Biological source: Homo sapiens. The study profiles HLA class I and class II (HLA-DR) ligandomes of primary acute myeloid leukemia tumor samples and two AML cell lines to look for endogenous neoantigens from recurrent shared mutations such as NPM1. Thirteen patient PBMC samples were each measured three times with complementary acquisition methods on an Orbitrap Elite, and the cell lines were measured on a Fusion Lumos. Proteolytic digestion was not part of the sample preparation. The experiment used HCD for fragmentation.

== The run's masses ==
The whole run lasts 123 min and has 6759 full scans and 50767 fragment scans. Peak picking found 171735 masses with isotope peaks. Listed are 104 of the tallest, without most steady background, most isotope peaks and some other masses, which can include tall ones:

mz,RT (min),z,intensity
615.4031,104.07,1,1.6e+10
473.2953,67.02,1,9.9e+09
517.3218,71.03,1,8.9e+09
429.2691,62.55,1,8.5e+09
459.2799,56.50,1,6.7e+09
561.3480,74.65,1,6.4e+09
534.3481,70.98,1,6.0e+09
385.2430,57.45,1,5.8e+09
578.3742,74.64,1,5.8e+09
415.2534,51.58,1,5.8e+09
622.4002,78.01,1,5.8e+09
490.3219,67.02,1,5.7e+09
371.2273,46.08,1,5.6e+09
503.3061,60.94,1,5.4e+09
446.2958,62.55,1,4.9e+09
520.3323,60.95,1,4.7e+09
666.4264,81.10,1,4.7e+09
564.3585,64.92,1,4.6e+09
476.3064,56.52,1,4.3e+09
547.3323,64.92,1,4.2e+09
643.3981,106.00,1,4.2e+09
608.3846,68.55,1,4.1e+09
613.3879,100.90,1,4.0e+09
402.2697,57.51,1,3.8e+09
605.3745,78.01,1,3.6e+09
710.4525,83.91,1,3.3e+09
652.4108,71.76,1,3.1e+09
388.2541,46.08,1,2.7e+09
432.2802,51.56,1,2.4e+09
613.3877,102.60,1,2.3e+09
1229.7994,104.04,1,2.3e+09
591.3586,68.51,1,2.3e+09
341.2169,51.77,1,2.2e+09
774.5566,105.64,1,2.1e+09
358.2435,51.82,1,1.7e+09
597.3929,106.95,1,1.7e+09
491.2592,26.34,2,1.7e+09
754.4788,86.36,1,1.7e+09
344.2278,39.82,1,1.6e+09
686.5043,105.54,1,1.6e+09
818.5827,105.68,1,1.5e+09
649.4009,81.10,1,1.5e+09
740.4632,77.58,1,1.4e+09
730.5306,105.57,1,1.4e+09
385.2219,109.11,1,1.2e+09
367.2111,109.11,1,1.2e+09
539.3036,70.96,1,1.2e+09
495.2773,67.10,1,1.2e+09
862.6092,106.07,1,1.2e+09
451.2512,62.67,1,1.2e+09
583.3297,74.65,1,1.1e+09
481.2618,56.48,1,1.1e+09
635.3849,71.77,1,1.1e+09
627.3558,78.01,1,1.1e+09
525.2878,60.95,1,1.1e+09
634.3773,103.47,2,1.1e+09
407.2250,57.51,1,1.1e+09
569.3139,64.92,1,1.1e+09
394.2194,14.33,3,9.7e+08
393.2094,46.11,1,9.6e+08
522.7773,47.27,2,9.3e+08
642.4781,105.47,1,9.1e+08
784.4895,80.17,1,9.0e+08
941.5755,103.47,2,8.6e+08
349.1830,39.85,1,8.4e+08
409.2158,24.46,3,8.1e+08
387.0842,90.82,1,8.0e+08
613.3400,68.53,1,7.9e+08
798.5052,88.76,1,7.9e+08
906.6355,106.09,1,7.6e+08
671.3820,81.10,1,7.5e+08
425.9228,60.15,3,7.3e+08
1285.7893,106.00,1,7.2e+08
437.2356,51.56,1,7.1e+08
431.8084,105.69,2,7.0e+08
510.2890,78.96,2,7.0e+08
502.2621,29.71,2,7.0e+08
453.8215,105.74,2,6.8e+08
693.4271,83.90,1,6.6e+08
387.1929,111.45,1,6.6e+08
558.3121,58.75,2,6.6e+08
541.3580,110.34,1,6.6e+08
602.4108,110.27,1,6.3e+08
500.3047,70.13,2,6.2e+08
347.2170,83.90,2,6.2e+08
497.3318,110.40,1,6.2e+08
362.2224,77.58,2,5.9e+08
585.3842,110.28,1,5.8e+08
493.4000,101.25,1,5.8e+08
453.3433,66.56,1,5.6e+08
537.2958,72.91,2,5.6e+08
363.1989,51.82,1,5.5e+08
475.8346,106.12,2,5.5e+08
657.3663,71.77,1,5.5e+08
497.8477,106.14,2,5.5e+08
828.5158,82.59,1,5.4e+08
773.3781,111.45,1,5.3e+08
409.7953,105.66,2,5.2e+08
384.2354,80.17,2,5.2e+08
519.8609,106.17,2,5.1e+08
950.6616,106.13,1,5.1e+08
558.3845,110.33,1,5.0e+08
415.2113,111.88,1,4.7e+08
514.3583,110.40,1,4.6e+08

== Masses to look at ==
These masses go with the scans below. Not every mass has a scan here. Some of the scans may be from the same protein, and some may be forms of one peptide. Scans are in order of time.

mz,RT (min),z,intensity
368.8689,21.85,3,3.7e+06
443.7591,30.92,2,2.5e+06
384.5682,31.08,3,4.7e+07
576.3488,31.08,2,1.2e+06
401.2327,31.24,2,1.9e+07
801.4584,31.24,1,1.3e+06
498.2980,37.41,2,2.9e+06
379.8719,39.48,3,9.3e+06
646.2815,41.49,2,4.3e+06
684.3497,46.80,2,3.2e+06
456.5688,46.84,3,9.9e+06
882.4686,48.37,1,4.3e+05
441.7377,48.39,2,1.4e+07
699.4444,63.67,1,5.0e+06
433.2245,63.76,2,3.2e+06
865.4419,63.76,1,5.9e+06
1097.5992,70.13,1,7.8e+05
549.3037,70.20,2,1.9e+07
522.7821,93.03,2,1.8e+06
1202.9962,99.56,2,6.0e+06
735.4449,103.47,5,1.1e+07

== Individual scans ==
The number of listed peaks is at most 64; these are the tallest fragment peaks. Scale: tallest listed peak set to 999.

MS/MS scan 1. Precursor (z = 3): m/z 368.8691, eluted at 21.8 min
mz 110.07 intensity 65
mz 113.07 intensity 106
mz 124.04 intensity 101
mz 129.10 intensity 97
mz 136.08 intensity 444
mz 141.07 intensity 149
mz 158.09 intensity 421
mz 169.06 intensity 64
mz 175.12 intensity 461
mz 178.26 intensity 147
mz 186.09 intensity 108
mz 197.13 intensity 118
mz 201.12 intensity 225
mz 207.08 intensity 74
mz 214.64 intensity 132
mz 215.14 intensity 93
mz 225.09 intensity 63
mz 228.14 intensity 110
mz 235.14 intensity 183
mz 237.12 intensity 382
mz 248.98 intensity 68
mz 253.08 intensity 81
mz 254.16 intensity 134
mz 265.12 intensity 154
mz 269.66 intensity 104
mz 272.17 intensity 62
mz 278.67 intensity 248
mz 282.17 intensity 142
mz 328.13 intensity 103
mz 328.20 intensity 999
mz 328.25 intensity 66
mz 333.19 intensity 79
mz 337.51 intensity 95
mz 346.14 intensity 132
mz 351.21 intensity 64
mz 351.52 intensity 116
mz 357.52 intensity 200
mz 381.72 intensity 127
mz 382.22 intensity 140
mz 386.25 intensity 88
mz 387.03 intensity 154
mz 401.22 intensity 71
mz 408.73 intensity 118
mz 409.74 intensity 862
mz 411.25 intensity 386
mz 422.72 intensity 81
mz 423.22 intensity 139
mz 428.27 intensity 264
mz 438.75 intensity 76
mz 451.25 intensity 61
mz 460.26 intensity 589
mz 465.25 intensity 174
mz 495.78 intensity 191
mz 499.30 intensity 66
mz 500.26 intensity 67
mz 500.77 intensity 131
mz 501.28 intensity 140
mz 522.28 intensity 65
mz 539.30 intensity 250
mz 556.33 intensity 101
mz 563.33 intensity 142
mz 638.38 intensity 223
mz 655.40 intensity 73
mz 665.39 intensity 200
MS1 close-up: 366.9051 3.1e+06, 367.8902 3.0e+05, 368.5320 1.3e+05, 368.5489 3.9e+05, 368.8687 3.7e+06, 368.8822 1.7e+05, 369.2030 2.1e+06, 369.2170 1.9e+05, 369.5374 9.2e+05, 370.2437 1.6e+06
Fragment matches:
y1 175.12
y3 428.27
y3^2 214.64
y4 556.33
y4^2 278.67
y5 655.40
y5^2 328.20
y6^2 409.74
y7^2 460.26
y8^2 495.78
b2 186.09
y3-NH3 411.25
y4-NH3 539.30
y5-NH3 638.38
y6-NH3^2 401.22
y7-H2O^2 451.25
b2-NH3 169.06
a2 158.09
int VQ 228.14
int TY-CO 237.12
int PR 254.16
int TY 265.12
Imm-Y 136.08
Suggested sequence: NATYVQPRR
Assignment confidence: confident, 99%

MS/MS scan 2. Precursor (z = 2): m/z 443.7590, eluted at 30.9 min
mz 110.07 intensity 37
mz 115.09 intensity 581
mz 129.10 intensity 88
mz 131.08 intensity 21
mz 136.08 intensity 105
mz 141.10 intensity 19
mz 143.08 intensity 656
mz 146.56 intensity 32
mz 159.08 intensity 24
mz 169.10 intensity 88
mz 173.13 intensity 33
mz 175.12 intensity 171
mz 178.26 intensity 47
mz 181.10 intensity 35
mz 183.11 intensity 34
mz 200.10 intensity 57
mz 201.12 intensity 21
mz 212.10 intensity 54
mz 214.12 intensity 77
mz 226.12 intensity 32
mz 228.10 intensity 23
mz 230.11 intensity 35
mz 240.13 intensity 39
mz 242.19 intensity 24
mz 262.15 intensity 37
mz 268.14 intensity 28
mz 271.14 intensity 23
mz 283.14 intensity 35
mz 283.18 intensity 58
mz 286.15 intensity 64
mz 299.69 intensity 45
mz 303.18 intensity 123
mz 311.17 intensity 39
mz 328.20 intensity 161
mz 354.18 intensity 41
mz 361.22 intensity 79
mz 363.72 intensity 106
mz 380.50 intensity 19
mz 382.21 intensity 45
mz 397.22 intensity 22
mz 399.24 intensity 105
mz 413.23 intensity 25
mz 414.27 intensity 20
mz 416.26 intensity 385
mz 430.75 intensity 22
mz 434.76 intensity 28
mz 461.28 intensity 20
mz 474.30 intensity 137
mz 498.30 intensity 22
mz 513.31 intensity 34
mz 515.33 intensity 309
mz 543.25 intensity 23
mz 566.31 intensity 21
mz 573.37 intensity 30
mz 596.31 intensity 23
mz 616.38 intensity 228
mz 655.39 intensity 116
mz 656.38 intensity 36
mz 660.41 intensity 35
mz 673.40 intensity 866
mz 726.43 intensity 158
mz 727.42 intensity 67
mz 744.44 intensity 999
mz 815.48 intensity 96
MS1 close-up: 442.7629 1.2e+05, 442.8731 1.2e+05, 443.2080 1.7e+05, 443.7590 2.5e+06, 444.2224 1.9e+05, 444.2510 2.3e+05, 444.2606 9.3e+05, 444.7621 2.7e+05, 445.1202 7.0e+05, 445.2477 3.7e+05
Fragment matches:
y1 175.12
y2 303.18
y3 416.26
y4 515.33
y5 616.38
y6 673.40
y7 744.44
y8 815.48
b2 143.08
b3 214.12
b4 271.14
y2-NH3 286.15
y3-NH3 399.24
y4-NH3 498.30
y5-H2O^2 299.69
y6-H2O 655.39
y6-H2O^2 328.20
y7-H2O 726.43
y7-H2O^2 363.72
b5-H2O 354.18
a2 115.09
parent-H2O^2 434.76
int GT-CO 131.08
int GT 159.08
int TV-CO 173.13
int TV-H2O 183.11
int AAG 200.10
int TV 201.12
int AGT-H2O 212.10
int AGT 230.11
Suggested sequence: AAAGTVLQR
Assignment confidence: confident, 99%

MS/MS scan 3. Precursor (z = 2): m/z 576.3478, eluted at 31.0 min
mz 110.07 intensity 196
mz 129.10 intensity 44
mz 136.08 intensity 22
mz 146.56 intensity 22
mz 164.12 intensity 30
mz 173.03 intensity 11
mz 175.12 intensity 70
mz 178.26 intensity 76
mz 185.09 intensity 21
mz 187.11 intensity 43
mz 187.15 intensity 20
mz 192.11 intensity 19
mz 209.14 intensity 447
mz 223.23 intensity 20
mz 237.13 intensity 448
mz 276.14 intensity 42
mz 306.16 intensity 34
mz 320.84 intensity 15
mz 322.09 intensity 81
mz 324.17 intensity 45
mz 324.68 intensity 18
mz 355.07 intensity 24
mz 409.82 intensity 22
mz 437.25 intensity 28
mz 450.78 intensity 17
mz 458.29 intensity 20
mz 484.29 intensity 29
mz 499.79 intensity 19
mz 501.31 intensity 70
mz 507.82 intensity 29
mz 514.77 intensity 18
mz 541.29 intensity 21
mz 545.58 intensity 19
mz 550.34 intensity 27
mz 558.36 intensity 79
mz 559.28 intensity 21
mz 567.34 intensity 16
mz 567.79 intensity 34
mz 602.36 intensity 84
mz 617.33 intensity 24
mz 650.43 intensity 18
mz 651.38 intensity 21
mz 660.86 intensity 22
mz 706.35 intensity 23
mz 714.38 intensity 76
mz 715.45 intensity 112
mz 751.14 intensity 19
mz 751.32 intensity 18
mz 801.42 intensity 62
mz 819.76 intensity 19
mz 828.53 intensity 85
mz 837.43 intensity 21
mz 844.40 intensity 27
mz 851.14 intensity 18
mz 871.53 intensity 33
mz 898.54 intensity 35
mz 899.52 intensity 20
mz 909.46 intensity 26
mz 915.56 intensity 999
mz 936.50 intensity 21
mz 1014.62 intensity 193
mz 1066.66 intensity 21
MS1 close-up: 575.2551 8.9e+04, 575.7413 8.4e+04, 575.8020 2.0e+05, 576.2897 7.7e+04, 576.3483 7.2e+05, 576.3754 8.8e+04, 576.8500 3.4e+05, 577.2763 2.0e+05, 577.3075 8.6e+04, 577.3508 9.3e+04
Fragment matches:
y1 175.12
y4 501.31
y5 602.36
y6 715.45
y7 828.53
y8 915.56
y8^2 458.29
y9 1014.62
y9^2 507.82
b2 237.13
b3 324.17
b4 437.25
b5 550.34
b6 651.38
y4-NH3 484.29
y8-NH3 898.54
b3-H2O 306.16
a2 209.14
parent-H2O^2 567.34
int VS 187.11
Imm-H 110.07
Suggested sequence: HVSLITPTKR
Assignment confidence: confident, 99%

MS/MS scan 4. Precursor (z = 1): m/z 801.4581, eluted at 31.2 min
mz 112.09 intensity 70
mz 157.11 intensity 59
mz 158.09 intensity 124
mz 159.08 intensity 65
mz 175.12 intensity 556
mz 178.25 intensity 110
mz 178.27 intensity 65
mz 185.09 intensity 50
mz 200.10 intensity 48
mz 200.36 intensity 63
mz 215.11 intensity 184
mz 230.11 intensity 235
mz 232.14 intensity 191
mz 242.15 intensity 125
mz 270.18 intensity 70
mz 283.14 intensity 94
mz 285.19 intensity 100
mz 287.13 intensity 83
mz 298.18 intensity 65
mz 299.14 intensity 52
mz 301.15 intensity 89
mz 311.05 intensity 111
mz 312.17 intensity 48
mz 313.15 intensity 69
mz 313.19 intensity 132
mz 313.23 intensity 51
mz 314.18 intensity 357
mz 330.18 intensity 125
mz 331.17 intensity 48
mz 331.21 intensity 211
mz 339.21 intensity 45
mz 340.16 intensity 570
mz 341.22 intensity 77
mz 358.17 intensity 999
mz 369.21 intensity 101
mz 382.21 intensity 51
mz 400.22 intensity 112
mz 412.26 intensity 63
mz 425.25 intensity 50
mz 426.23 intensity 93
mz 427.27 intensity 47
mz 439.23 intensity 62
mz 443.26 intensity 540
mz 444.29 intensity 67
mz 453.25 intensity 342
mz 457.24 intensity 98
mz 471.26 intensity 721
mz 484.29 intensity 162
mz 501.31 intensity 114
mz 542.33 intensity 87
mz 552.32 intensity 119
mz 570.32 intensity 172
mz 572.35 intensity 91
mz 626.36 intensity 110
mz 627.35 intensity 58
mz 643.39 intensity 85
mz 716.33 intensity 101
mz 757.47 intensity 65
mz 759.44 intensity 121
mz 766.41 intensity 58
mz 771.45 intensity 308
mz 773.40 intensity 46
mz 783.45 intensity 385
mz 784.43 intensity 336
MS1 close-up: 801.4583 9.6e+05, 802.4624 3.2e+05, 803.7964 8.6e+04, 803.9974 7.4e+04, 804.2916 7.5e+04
Fragment matches:
y1 175.12
y2 232.14
y4 444.29
y6 572.35
b3 230.11
b4 287.13
b5 358.17
b6 457.24
b7 570.32
b8 627.35
y1-H2O 157.11
y4-NH3 427.27
b5-H2O 340.16
b6-H2O 439.23
b7-H2O 552.32
a5 330.18
a7 542.33
parent-H2O 783.45
parent-NH3 784.43
int TG 159.08
int VLG 270.18
int GAVL 341.22
Imm-R-NH3 112.09
Suggested sequence: ATGGAVLGR
Assignment confidence: fairly confident, 95%

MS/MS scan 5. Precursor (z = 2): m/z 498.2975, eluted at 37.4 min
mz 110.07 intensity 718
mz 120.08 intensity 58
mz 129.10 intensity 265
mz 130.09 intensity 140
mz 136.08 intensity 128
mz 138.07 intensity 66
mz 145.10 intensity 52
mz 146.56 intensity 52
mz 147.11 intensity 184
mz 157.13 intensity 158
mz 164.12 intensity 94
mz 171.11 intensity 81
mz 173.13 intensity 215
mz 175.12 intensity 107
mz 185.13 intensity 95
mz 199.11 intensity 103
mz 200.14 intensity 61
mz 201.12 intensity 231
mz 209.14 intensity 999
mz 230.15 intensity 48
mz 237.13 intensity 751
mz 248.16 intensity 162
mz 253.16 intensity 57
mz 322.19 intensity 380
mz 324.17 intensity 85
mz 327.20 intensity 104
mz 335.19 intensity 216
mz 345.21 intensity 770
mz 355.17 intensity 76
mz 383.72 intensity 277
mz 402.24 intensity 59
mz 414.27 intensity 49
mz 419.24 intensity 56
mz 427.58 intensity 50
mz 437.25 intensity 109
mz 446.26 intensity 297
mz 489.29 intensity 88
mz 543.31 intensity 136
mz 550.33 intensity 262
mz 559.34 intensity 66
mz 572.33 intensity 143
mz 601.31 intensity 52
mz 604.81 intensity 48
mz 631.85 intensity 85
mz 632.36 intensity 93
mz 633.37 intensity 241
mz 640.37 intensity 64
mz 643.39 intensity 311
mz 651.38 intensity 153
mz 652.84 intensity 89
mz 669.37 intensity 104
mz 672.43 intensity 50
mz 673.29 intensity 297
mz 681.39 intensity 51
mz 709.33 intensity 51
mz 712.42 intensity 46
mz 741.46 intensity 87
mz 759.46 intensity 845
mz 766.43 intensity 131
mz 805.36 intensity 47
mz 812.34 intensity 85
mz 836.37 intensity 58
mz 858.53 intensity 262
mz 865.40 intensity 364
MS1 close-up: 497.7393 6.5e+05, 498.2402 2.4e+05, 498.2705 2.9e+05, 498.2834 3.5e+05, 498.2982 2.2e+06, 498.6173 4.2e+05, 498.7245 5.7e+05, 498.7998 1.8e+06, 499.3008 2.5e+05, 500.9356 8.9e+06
Against scan 3, the neutral mass is about 156.10 Da lighter. Recurring here: that scan's b2, b3, b4, b5 and b6. Shifted by that mass: that scan's y4 to 345.21 (y3 here), y5 to 446.26 (y4 here), y6 to 559.34 (y5 here), y7 to 672.43 (y6 here), y8 to 759.46 (y7 here).
Fragment matches:
y1 147.11
y2 248.16
y3 345.21
y4 446.26
y5 559.34
y6 672.43
y7 759.46
y8 858.53
b2 237.13
b3 324.17
b4 437.25
b5 550.33
b6 651.38
y1-H2O 129.10
y1-NH3 130.09
y2-H2O 230.15
y3-H2O 327.20
y7-H2O 741.46
b4-H2O 419.24
b6-H2O 633.37
a2 209.14
parent-H2O^2 489.29
int TP-CO 171.11
int SL-CO 173.13
int TP 199.11
int SL 201.12
Imm-H 110.07
Suggested sequence: HVSLITPTK
Assignment confidence: confident, 99%

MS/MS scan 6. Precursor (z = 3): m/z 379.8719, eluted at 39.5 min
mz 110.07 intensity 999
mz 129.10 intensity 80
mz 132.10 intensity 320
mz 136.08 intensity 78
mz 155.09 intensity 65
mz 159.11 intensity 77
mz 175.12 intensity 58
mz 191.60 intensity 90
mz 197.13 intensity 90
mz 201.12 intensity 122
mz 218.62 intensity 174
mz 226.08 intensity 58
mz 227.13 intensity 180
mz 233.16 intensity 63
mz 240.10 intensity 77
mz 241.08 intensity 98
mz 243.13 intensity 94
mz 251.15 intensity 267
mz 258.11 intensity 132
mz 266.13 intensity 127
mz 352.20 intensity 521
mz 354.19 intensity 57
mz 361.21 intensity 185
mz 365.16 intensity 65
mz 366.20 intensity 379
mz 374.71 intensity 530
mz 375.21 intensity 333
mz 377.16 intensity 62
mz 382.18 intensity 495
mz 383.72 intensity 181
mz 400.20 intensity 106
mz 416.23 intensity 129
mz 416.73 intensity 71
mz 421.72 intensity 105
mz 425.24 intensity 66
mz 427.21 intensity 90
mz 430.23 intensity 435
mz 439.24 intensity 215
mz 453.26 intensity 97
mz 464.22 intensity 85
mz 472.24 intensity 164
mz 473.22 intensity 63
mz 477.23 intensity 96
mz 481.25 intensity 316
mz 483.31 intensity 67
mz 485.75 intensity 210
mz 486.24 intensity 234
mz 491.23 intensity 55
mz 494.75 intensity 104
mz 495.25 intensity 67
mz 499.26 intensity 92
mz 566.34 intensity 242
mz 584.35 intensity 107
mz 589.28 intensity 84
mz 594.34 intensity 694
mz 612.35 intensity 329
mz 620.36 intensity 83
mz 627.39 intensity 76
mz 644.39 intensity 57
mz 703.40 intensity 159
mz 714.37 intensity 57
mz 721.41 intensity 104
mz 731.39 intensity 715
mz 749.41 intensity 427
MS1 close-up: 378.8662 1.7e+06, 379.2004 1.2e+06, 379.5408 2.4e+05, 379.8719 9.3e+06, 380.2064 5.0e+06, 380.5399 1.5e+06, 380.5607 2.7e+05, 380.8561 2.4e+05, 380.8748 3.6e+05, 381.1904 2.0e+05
Fragment matches:
y1 132.10
b3 400.20
b4 499.26
b5 612.35
b6 749.41
b6^2 375.21
b7^2 439.24
y2-H2O 243.13
b2-H2O 226.08
b3-H2O 382.18
b3-H2O^2 191.60
b4-H2O 481.25
b5-H2O 594.34
b6-H2O 731.39
b6-H2O^2 366.20
b7-H2O^2 430.23
b8-H2O^2 494.75
b8-NH3^2 495.25
a5 584.35
a6 721.41
int QE-H2O 240.10
int LH 251.15
int QE 258.11
int HQ 266.13
int NRVL 483.31
Imm-H 110.07
Suggested sequence: ENRVLHQEL
Assignment confidence: confident, 99%

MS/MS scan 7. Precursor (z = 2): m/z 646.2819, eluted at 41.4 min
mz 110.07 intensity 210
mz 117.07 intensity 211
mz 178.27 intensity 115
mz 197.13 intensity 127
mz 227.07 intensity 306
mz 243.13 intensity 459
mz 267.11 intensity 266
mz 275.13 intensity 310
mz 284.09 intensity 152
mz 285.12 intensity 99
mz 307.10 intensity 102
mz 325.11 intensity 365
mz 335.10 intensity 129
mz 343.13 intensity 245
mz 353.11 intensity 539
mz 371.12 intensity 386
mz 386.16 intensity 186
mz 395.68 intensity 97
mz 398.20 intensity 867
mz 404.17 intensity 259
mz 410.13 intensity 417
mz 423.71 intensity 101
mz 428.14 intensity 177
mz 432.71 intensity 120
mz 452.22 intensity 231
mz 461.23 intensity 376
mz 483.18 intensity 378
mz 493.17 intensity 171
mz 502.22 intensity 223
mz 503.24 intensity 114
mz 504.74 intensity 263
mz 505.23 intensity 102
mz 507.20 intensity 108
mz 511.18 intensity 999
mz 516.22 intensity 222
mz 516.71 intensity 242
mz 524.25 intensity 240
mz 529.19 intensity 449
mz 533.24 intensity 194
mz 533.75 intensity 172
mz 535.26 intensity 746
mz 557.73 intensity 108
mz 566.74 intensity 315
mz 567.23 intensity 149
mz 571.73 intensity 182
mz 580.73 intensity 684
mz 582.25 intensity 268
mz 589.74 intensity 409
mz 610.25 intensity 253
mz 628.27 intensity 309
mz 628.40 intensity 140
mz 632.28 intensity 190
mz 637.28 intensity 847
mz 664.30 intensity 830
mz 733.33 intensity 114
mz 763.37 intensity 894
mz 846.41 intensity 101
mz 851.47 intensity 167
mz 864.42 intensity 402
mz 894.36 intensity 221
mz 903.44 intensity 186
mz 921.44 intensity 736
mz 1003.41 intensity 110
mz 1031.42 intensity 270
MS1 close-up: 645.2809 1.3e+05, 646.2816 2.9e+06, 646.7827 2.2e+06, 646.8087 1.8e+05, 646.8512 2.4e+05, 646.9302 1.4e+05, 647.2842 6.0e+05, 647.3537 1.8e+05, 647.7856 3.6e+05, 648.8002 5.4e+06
Fragment matches:
y3 398.20
y4 535.26
y5 664.30
y6 763.37
y7 864.42
y7^2 432.71
y8 921.44
y8^2 461.23
y9^2 504.74
b2 227.07
b3 284.09
b4 371.12
b5 428.14
b6 529.19
b9 894.36
b10 1031.42
b10^2 516.22
b11^2 580.73
y2-H2O 243.13
y7-H2O 846.41
y7-H2O^2 423.71
y8-H2O 903.44
y8-H2O^2 452.22
y10-H2O^2 524.25
b4-H2O 353.11
b5-H2O 410.13
b6-H2O 511.18
b7-H2O 610.25
b10-H2O^2 507.20
b11-H2O^2 571.73
a4 343.13
parent-H2O^2 637.28
int EH 267.11
int HH 275.13
int EHH-H2O 386.16
int EHH 404.17
int VEHH 503.24
Imm-H 110.07
Suggested sequence: [-17.0265]-QDGSGTVEHHEL
Assignment confidence: confident, 99%

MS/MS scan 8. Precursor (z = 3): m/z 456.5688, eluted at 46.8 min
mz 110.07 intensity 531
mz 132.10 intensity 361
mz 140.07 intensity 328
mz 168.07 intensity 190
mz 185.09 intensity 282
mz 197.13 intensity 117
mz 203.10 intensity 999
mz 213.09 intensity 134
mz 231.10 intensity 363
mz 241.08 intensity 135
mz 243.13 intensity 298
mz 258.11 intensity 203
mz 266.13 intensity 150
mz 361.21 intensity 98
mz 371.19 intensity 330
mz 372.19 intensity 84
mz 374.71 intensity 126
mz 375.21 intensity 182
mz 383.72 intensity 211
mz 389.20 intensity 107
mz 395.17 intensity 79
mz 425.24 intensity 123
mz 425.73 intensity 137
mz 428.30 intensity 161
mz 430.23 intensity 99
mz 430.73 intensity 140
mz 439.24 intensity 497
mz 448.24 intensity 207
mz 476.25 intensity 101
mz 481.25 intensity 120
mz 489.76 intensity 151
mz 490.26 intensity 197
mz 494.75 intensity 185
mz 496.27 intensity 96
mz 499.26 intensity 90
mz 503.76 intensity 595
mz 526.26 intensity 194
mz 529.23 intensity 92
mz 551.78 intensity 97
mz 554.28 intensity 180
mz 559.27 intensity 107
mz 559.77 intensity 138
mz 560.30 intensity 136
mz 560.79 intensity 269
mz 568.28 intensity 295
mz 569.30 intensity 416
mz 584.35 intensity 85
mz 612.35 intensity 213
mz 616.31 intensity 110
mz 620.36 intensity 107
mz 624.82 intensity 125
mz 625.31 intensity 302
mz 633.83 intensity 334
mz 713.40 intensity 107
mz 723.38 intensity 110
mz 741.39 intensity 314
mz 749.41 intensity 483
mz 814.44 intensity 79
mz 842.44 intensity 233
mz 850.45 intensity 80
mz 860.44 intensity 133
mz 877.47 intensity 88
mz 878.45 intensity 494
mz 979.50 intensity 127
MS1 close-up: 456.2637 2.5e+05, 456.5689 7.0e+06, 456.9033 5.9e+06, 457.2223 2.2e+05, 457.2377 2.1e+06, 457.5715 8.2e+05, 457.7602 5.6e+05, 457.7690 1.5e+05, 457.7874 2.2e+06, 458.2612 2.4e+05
Relative to scan 6, the neutral mass is about 230.09 Da heavier. Recurring here: scan 6's y1. Shifted by that mass, divided by the ion's charge: that scan's b5 to 842.44 (b7 here), b6 to 979.50 (b8 here), b6^2 to 490.26 (b8^2 here), b7^2 to 554.28 (b9^2 here).
Fragment matches:
y1 132.10
y3 389.20
y4 526.26
y9^2 569.30
y10^2 633.83
b2 231.10
b7 842.44
b8 979.50
b8^2 490.26
b9^2 554.28
y2-H2O 243.13
y3-H2O 371.19
y8-NH3^2 496.27
y9-H2O^2 560.30
y9-NH3^2 560.79
y10-H2O^2 624.82
y10-NH3^2 625.31
b2-H2O 213.09
b8-H2O^2 481.25
a2 203.10
a7 814.44
int QE 258.11
int HQ 266.13
int HQE 395.17
int ENRV 499.26
Imm-H 110.07
Suggested sequence: TEENRVLHQEL
Assignment confidence: confident, 99%

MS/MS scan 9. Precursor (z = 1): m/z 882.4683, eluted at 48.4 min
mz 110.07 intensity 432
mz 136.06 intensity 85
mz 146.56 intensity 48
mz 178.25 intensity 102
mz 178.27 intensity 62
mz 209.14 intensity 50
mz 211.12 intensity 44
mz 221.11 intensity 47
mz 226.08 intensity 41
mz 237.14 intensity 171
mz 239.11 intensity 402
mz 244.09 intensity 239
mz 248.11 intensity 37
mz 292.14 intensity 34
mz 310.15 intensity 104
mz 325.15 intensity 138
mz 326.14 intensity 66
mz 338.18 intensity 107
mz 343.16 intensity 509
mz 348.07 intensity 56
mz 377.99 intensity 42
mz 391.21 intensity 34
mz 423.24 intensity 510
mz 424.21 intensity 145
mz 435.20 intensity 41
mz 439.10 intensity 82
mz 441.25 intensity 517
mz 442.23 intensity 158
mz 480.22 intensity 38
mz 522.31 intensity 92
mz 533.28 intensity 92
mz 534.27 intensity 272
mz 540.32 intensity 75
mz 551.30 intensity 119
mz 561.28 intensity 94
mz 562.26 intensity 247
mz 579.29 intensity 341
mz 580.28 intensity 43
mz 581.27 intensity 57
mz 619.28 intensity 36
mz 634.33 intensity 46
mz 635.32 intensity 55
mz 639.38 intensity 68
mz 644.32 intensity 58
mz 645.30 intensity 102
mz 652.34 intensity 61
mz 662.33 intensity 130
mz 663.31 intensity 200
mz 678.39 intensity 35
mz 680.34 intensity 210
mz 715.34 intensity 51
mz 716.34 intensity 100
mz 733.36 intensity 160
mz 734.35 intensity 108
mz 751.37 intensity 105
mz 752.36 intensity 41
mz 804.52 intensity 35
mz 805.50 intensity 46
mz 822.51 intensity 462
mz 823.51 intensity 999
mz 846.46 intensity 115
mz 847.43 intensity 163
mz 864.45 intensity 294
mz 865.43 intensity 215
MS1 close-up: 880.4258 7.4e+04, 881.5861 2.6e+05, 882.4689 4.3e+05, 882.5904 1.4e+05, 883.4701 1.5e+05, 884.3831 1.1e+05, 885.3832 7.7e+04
Fragment matches:
y4 441.25
y5 540.32
y6 639.38
b2 244.09
b3 343.16
b4 442.23
b5 579.29
b6 680.34
b7 751.37
y4-H2O 423.24
y5-H2O 522.31
b4-H2O 424.21
b5-H2O 561.28
b5-NH3 562.26
b6-H2O 662.33
b6-NH3 663.31
b7-H2O 733.36
b7-NH3 734.35
a5 551.30
a6 652.34
parent-NH3 865.43
int VH-CO 209.14
int HT-CO 211.12
int HT-H2O 221.11
int VH 237.14
int HT 239.11
int HTA-H2O 292.14
int HTA 310.15
int VHT 338.18
Imm-H 110.07
Suggested sequence: QDVVHTAL
Assignment confidence: confident, 99%

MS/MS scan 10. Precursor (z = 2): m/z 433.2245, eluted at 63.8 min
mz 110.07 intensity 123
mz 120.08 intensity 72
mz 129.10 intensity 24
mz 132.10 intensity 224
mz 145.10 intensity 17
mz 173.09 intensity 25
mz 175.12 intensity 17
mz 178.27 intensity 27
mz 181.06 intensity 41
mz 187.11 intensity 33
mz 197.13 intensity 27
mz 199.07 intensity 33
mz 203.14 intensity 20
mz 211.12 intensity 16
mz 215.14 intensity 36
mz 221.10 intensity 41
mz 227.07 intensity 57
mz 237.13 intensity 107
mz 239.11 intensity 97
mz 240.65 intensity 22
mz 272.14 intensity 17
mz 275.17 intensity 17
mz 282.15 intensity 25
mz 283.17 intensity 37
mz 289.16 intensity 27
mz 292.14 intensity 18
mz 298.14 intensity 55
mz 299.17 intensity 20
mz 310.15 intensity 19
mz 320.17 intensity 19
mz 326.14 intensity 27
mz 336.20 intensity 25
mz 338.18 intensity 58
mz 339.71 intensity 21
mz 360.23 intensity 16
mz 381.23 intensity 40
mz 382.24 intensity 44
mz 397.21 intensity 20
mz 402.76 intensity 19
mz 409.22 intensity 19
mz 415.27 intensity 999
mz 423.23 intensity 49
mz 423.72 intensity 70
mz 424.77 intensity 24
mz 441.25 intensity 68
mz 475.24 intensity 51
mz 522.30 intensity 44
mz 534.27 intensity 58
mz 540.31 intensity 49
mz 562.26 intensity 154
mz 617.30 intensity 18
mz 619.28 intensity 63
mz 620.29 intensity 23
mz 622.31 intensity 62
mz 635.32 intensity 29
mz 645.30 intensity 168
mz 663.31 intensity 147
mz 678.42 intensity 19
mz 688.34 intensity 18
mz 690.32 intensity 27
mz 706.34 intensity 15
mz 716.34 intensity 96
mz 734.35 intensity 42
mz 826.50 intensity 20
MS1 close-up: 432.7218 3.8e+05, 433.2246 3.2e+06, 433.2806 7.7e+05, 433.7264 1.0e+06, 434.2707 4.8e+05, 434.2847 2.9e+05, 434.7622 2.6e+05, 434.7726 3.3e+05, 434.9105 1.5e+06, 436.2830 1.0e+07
Against scan 9, the neutral mass is about 17.03 Da lighter. Recurring here: scan 9's y4 and y5. Moved by the same mass: that scan's b2 to 227.07, b3 to 326.14, b5 to 562.26, b6 to 663.31, b7 to 734.35.
Fragment matches:
y1 132.10
y2 203.14
y4 441.25
y5 540.31
b2 227.07
b3 326.14
b5 562.26
b6 663.31
b7 734.35
y4-H2O 423.23
y5-H2O 522.30
b6-H2O 645.30
b7-H2O 716.34
a2 199.07
a3 298.14
a5 534.27
a6 635.32
int HTA-H2O 292.14
int HTA 310.15
int VHT-H2O 320.17
int VVH 336.20
int VHT 338.18
int VHTA 409.22
Imm-H 110.07
Suggested sequence: [-17.0265]-QDVVHTAL
Assignment confidence: confident, 99%

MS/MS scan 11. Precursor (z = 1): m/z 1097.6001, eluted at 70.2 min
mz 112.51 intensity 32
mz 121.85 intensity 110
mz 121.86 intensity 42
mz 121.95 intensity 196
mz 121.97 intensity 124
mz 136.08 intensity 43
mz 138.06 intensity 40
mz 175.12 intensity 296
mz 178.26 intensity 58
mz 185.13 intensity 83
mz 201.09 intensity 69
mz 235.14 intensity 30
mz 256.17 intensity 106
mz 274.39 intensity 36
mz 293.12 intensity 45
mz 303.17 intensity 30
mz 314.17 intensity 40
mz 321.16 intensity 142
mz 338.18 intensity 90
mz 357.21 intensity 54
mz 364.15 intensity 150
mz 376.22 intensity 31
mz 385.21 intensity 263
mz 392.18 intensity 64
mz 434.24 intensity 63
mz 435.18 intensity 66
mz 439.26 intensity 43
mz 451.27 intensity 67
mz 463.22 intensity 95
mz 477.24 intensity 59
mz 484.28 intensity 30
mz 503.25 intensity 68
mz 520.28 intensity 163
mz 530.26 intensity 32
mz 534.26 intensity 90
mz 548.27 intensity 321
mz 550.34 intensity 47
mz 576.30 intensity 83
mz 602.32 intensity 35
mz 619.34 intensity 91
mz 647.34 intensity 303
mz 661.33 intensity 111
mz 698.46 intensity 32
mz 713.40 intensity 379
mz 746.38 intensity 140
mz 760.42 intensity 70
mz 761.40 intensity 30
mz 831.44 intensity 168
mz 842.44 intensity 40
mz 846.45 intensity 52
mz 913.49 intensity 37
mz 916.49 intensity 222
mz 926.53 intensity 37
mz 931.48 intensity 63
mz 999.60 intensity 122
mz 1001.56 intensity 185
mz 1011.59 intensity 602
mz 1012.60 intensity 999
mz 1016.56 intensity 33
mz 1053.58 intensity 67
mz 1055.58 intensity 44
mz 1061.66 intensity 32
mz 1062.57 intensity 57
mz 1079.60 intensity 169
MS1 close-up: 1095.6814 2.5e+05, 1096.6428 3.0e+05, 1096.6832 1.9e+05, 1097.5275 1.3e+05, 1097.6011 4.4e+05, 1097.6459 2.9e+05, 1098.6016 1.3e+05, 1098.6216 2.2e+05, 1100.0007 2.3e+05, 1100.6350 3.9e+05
Fragment matches:
y1 175.12
y2 338.18
y3 451.27
y4 550.34
y5 713.40
y6 842.44
b2 185.13
b3 256.17
b4 385.21
b5 548.27
b6 647.34
b7 760.42
b5-H2O 530.26
a4 357.21
a5 520.28
a6 619.34
parent-H2O 1079.60
int LAE 314.17
int AEY 364.15
int YVI 376.22
int EYV 392.18
int AEYV 463.22
int LAEY 477.24
Imm-Y 136.08
Suggested sequence: ALAEYVIYR
Assignment confidence: confident, 99%

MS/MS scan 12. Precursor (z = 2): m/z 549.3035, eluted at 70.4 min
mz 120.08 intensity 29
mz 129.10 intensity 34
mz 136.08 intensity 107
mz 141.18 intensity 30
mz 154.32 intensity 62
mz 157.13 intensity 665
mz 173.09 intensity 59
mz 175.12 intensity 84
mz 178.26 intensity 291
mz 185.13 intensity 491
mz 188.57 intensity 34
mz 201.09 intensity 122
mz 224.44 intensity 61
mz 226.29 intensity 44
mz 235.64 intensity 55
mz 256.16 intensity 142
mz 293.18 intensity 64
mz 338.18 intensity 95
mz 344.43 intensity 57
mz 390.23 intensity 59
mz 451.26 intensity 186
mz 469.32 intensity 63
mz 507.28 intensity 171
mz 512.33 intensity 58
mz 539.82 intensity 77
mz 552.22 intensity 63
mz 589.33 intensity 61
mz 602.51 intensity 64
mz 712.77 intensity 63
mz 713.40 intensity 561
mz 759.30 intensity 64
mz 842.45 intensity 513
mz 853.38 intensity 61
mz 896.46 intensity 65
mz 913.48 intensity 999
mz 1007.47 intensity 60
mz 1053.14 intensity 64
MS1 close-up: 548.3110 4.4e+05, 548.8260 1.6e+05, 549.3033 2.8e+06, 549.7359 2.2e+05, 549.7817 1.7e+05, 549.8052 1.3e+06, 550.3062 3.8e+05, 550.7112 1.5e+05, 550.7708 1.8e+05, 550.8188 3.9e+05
Same neutral mass as scan 11, at another charge and at about the same time. Shared peaks include scan 11's b2, b3, y1, y2, y3, y5 and y6.
Fragment matches:
y1 175.12
y2 338.18
y3 451.26
y5 713.40
y6 842.45
y7 913.48
b2 185.13
b3 256.16
a2 157.13
int AE-CO 173.09
int AE 201.09
Imm-Y 136.08
Suggested sequence: ALAEYVIYR
Assignment confidence: confident, 99%

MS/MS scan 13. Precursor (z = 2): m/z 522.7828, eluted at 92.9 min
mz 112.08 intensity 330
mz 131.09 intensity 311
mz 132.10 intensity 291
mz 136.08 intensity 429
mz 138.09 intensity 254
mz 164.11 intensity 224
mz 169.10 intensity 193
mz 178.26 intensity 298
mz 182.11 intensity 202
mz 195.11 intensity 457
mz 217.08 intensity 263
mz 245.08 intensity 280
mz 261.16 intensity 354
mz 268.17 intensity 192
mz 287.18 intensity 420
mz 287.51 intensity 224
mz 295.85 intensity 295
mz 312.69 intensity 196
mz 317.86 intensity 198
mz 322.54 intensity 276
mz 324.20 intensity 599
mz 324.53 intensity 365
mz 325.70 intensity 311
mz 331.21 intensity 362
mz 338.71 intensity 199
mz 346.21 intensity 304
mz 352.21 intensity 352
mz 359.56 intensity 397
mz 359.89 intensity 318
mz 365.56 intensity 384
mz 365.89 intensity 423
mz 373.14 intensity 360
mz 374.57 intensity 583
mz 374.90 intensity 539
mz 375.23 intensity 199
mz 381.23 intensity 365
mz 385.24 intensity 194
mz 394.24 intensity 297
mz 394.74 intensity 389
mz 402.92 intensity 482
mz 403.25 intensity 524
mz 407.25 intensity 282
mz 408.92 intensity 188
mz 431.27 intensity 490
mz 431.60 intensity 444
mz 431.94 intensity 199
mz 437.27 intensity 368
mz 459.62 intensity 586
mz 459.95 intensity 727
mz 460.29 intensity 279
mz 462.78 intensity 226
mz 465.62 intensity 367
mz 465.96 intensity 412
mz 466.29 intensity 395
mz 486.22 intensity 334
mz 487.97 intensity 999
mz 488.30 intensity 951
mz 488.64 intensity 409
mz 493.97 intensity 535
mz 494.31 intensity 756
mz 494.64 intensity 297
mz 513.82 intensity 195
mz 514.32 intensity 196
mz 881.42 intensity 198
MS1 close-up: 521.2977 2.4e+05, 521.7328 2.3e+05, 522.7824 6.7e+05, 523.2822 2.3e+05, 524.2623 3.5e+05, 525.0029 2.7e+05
Fragment matches:
y1 132.10
b2 245.08
b3 373.14
b4 486.22
a2 217.08
Suggested sequence: DEQLLTNVL
Assignment confidence: tentative, 45%
Other candidates: something unlisted, tentative, 55%

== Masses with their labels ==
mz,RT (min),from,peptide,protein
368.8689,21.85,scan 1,NATYVQPRR,CPSF2
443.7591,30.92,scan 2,AAAGTVLQR,AMOTL1
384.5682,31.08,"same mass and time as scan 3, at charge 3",HVSLITPTKR,ZFAND3
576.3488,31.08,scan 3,HVSLITPTKR,ZFAND3
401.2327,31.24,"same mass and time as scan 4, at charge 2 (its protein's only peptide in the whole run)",ATGGAVLGR,ADGRV1 (rests on one peptide)
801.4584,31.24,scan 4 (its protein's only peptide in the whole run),ATGGAVLGR,ADGRV1 (rests on one peptide)
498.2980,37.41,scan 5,HVSLITPTK,ZFAND3
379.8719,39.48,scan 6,ENRVLHQEL,AMOTL1
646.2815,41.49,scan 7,[-17.0265]-QDGSGTVEHHEL,GCA
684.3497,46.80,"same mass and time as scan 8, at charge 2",TEENRVLHQEL,AMOTL1
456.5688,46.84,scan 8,TEENRVLHQEL,AMOTL1
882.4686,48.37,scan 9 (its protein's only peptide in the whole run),QDVVHTAL,NUDT8 (rests on one peptide)
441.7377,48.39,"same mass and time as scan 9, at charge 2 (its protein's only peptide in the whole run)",QDVVHTAL,NUDT8 (rests on one peptide)
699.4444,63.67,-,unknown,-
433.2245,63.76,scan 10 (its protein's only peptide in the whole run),[-17.0265]-QDVVHTAL,NUDT8 (rests on one peptide)
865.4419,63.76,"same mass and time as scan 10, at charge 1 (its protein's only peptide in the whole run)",[-17.0265]-QDVVHTAL,NUDT8 (rests on one peptide)
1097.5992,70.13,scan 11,ALAEYVIYR,TNKS2
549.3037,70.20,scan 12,ALAEYVIYR,TNKS2
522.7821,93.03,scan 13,DEQLLTNVL (only a guess),"CPSF2, if the peptide is right"
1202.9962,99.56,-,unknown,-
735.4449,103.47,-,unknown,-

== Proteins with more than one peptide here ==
- Scans 2, 6 and 8: 3 peptides of Angiomotin-like protein 1 (AMOTL1, Q8IY63). These scans cover residues 93-101 and 449-459 of its 956 residues.
- Scans 3 and 5: 2 peptides of AN1-type zinc finger protein 3 (ZFAND3, Q9H8U3). These scans cover residues 107-116 of its 227 residues.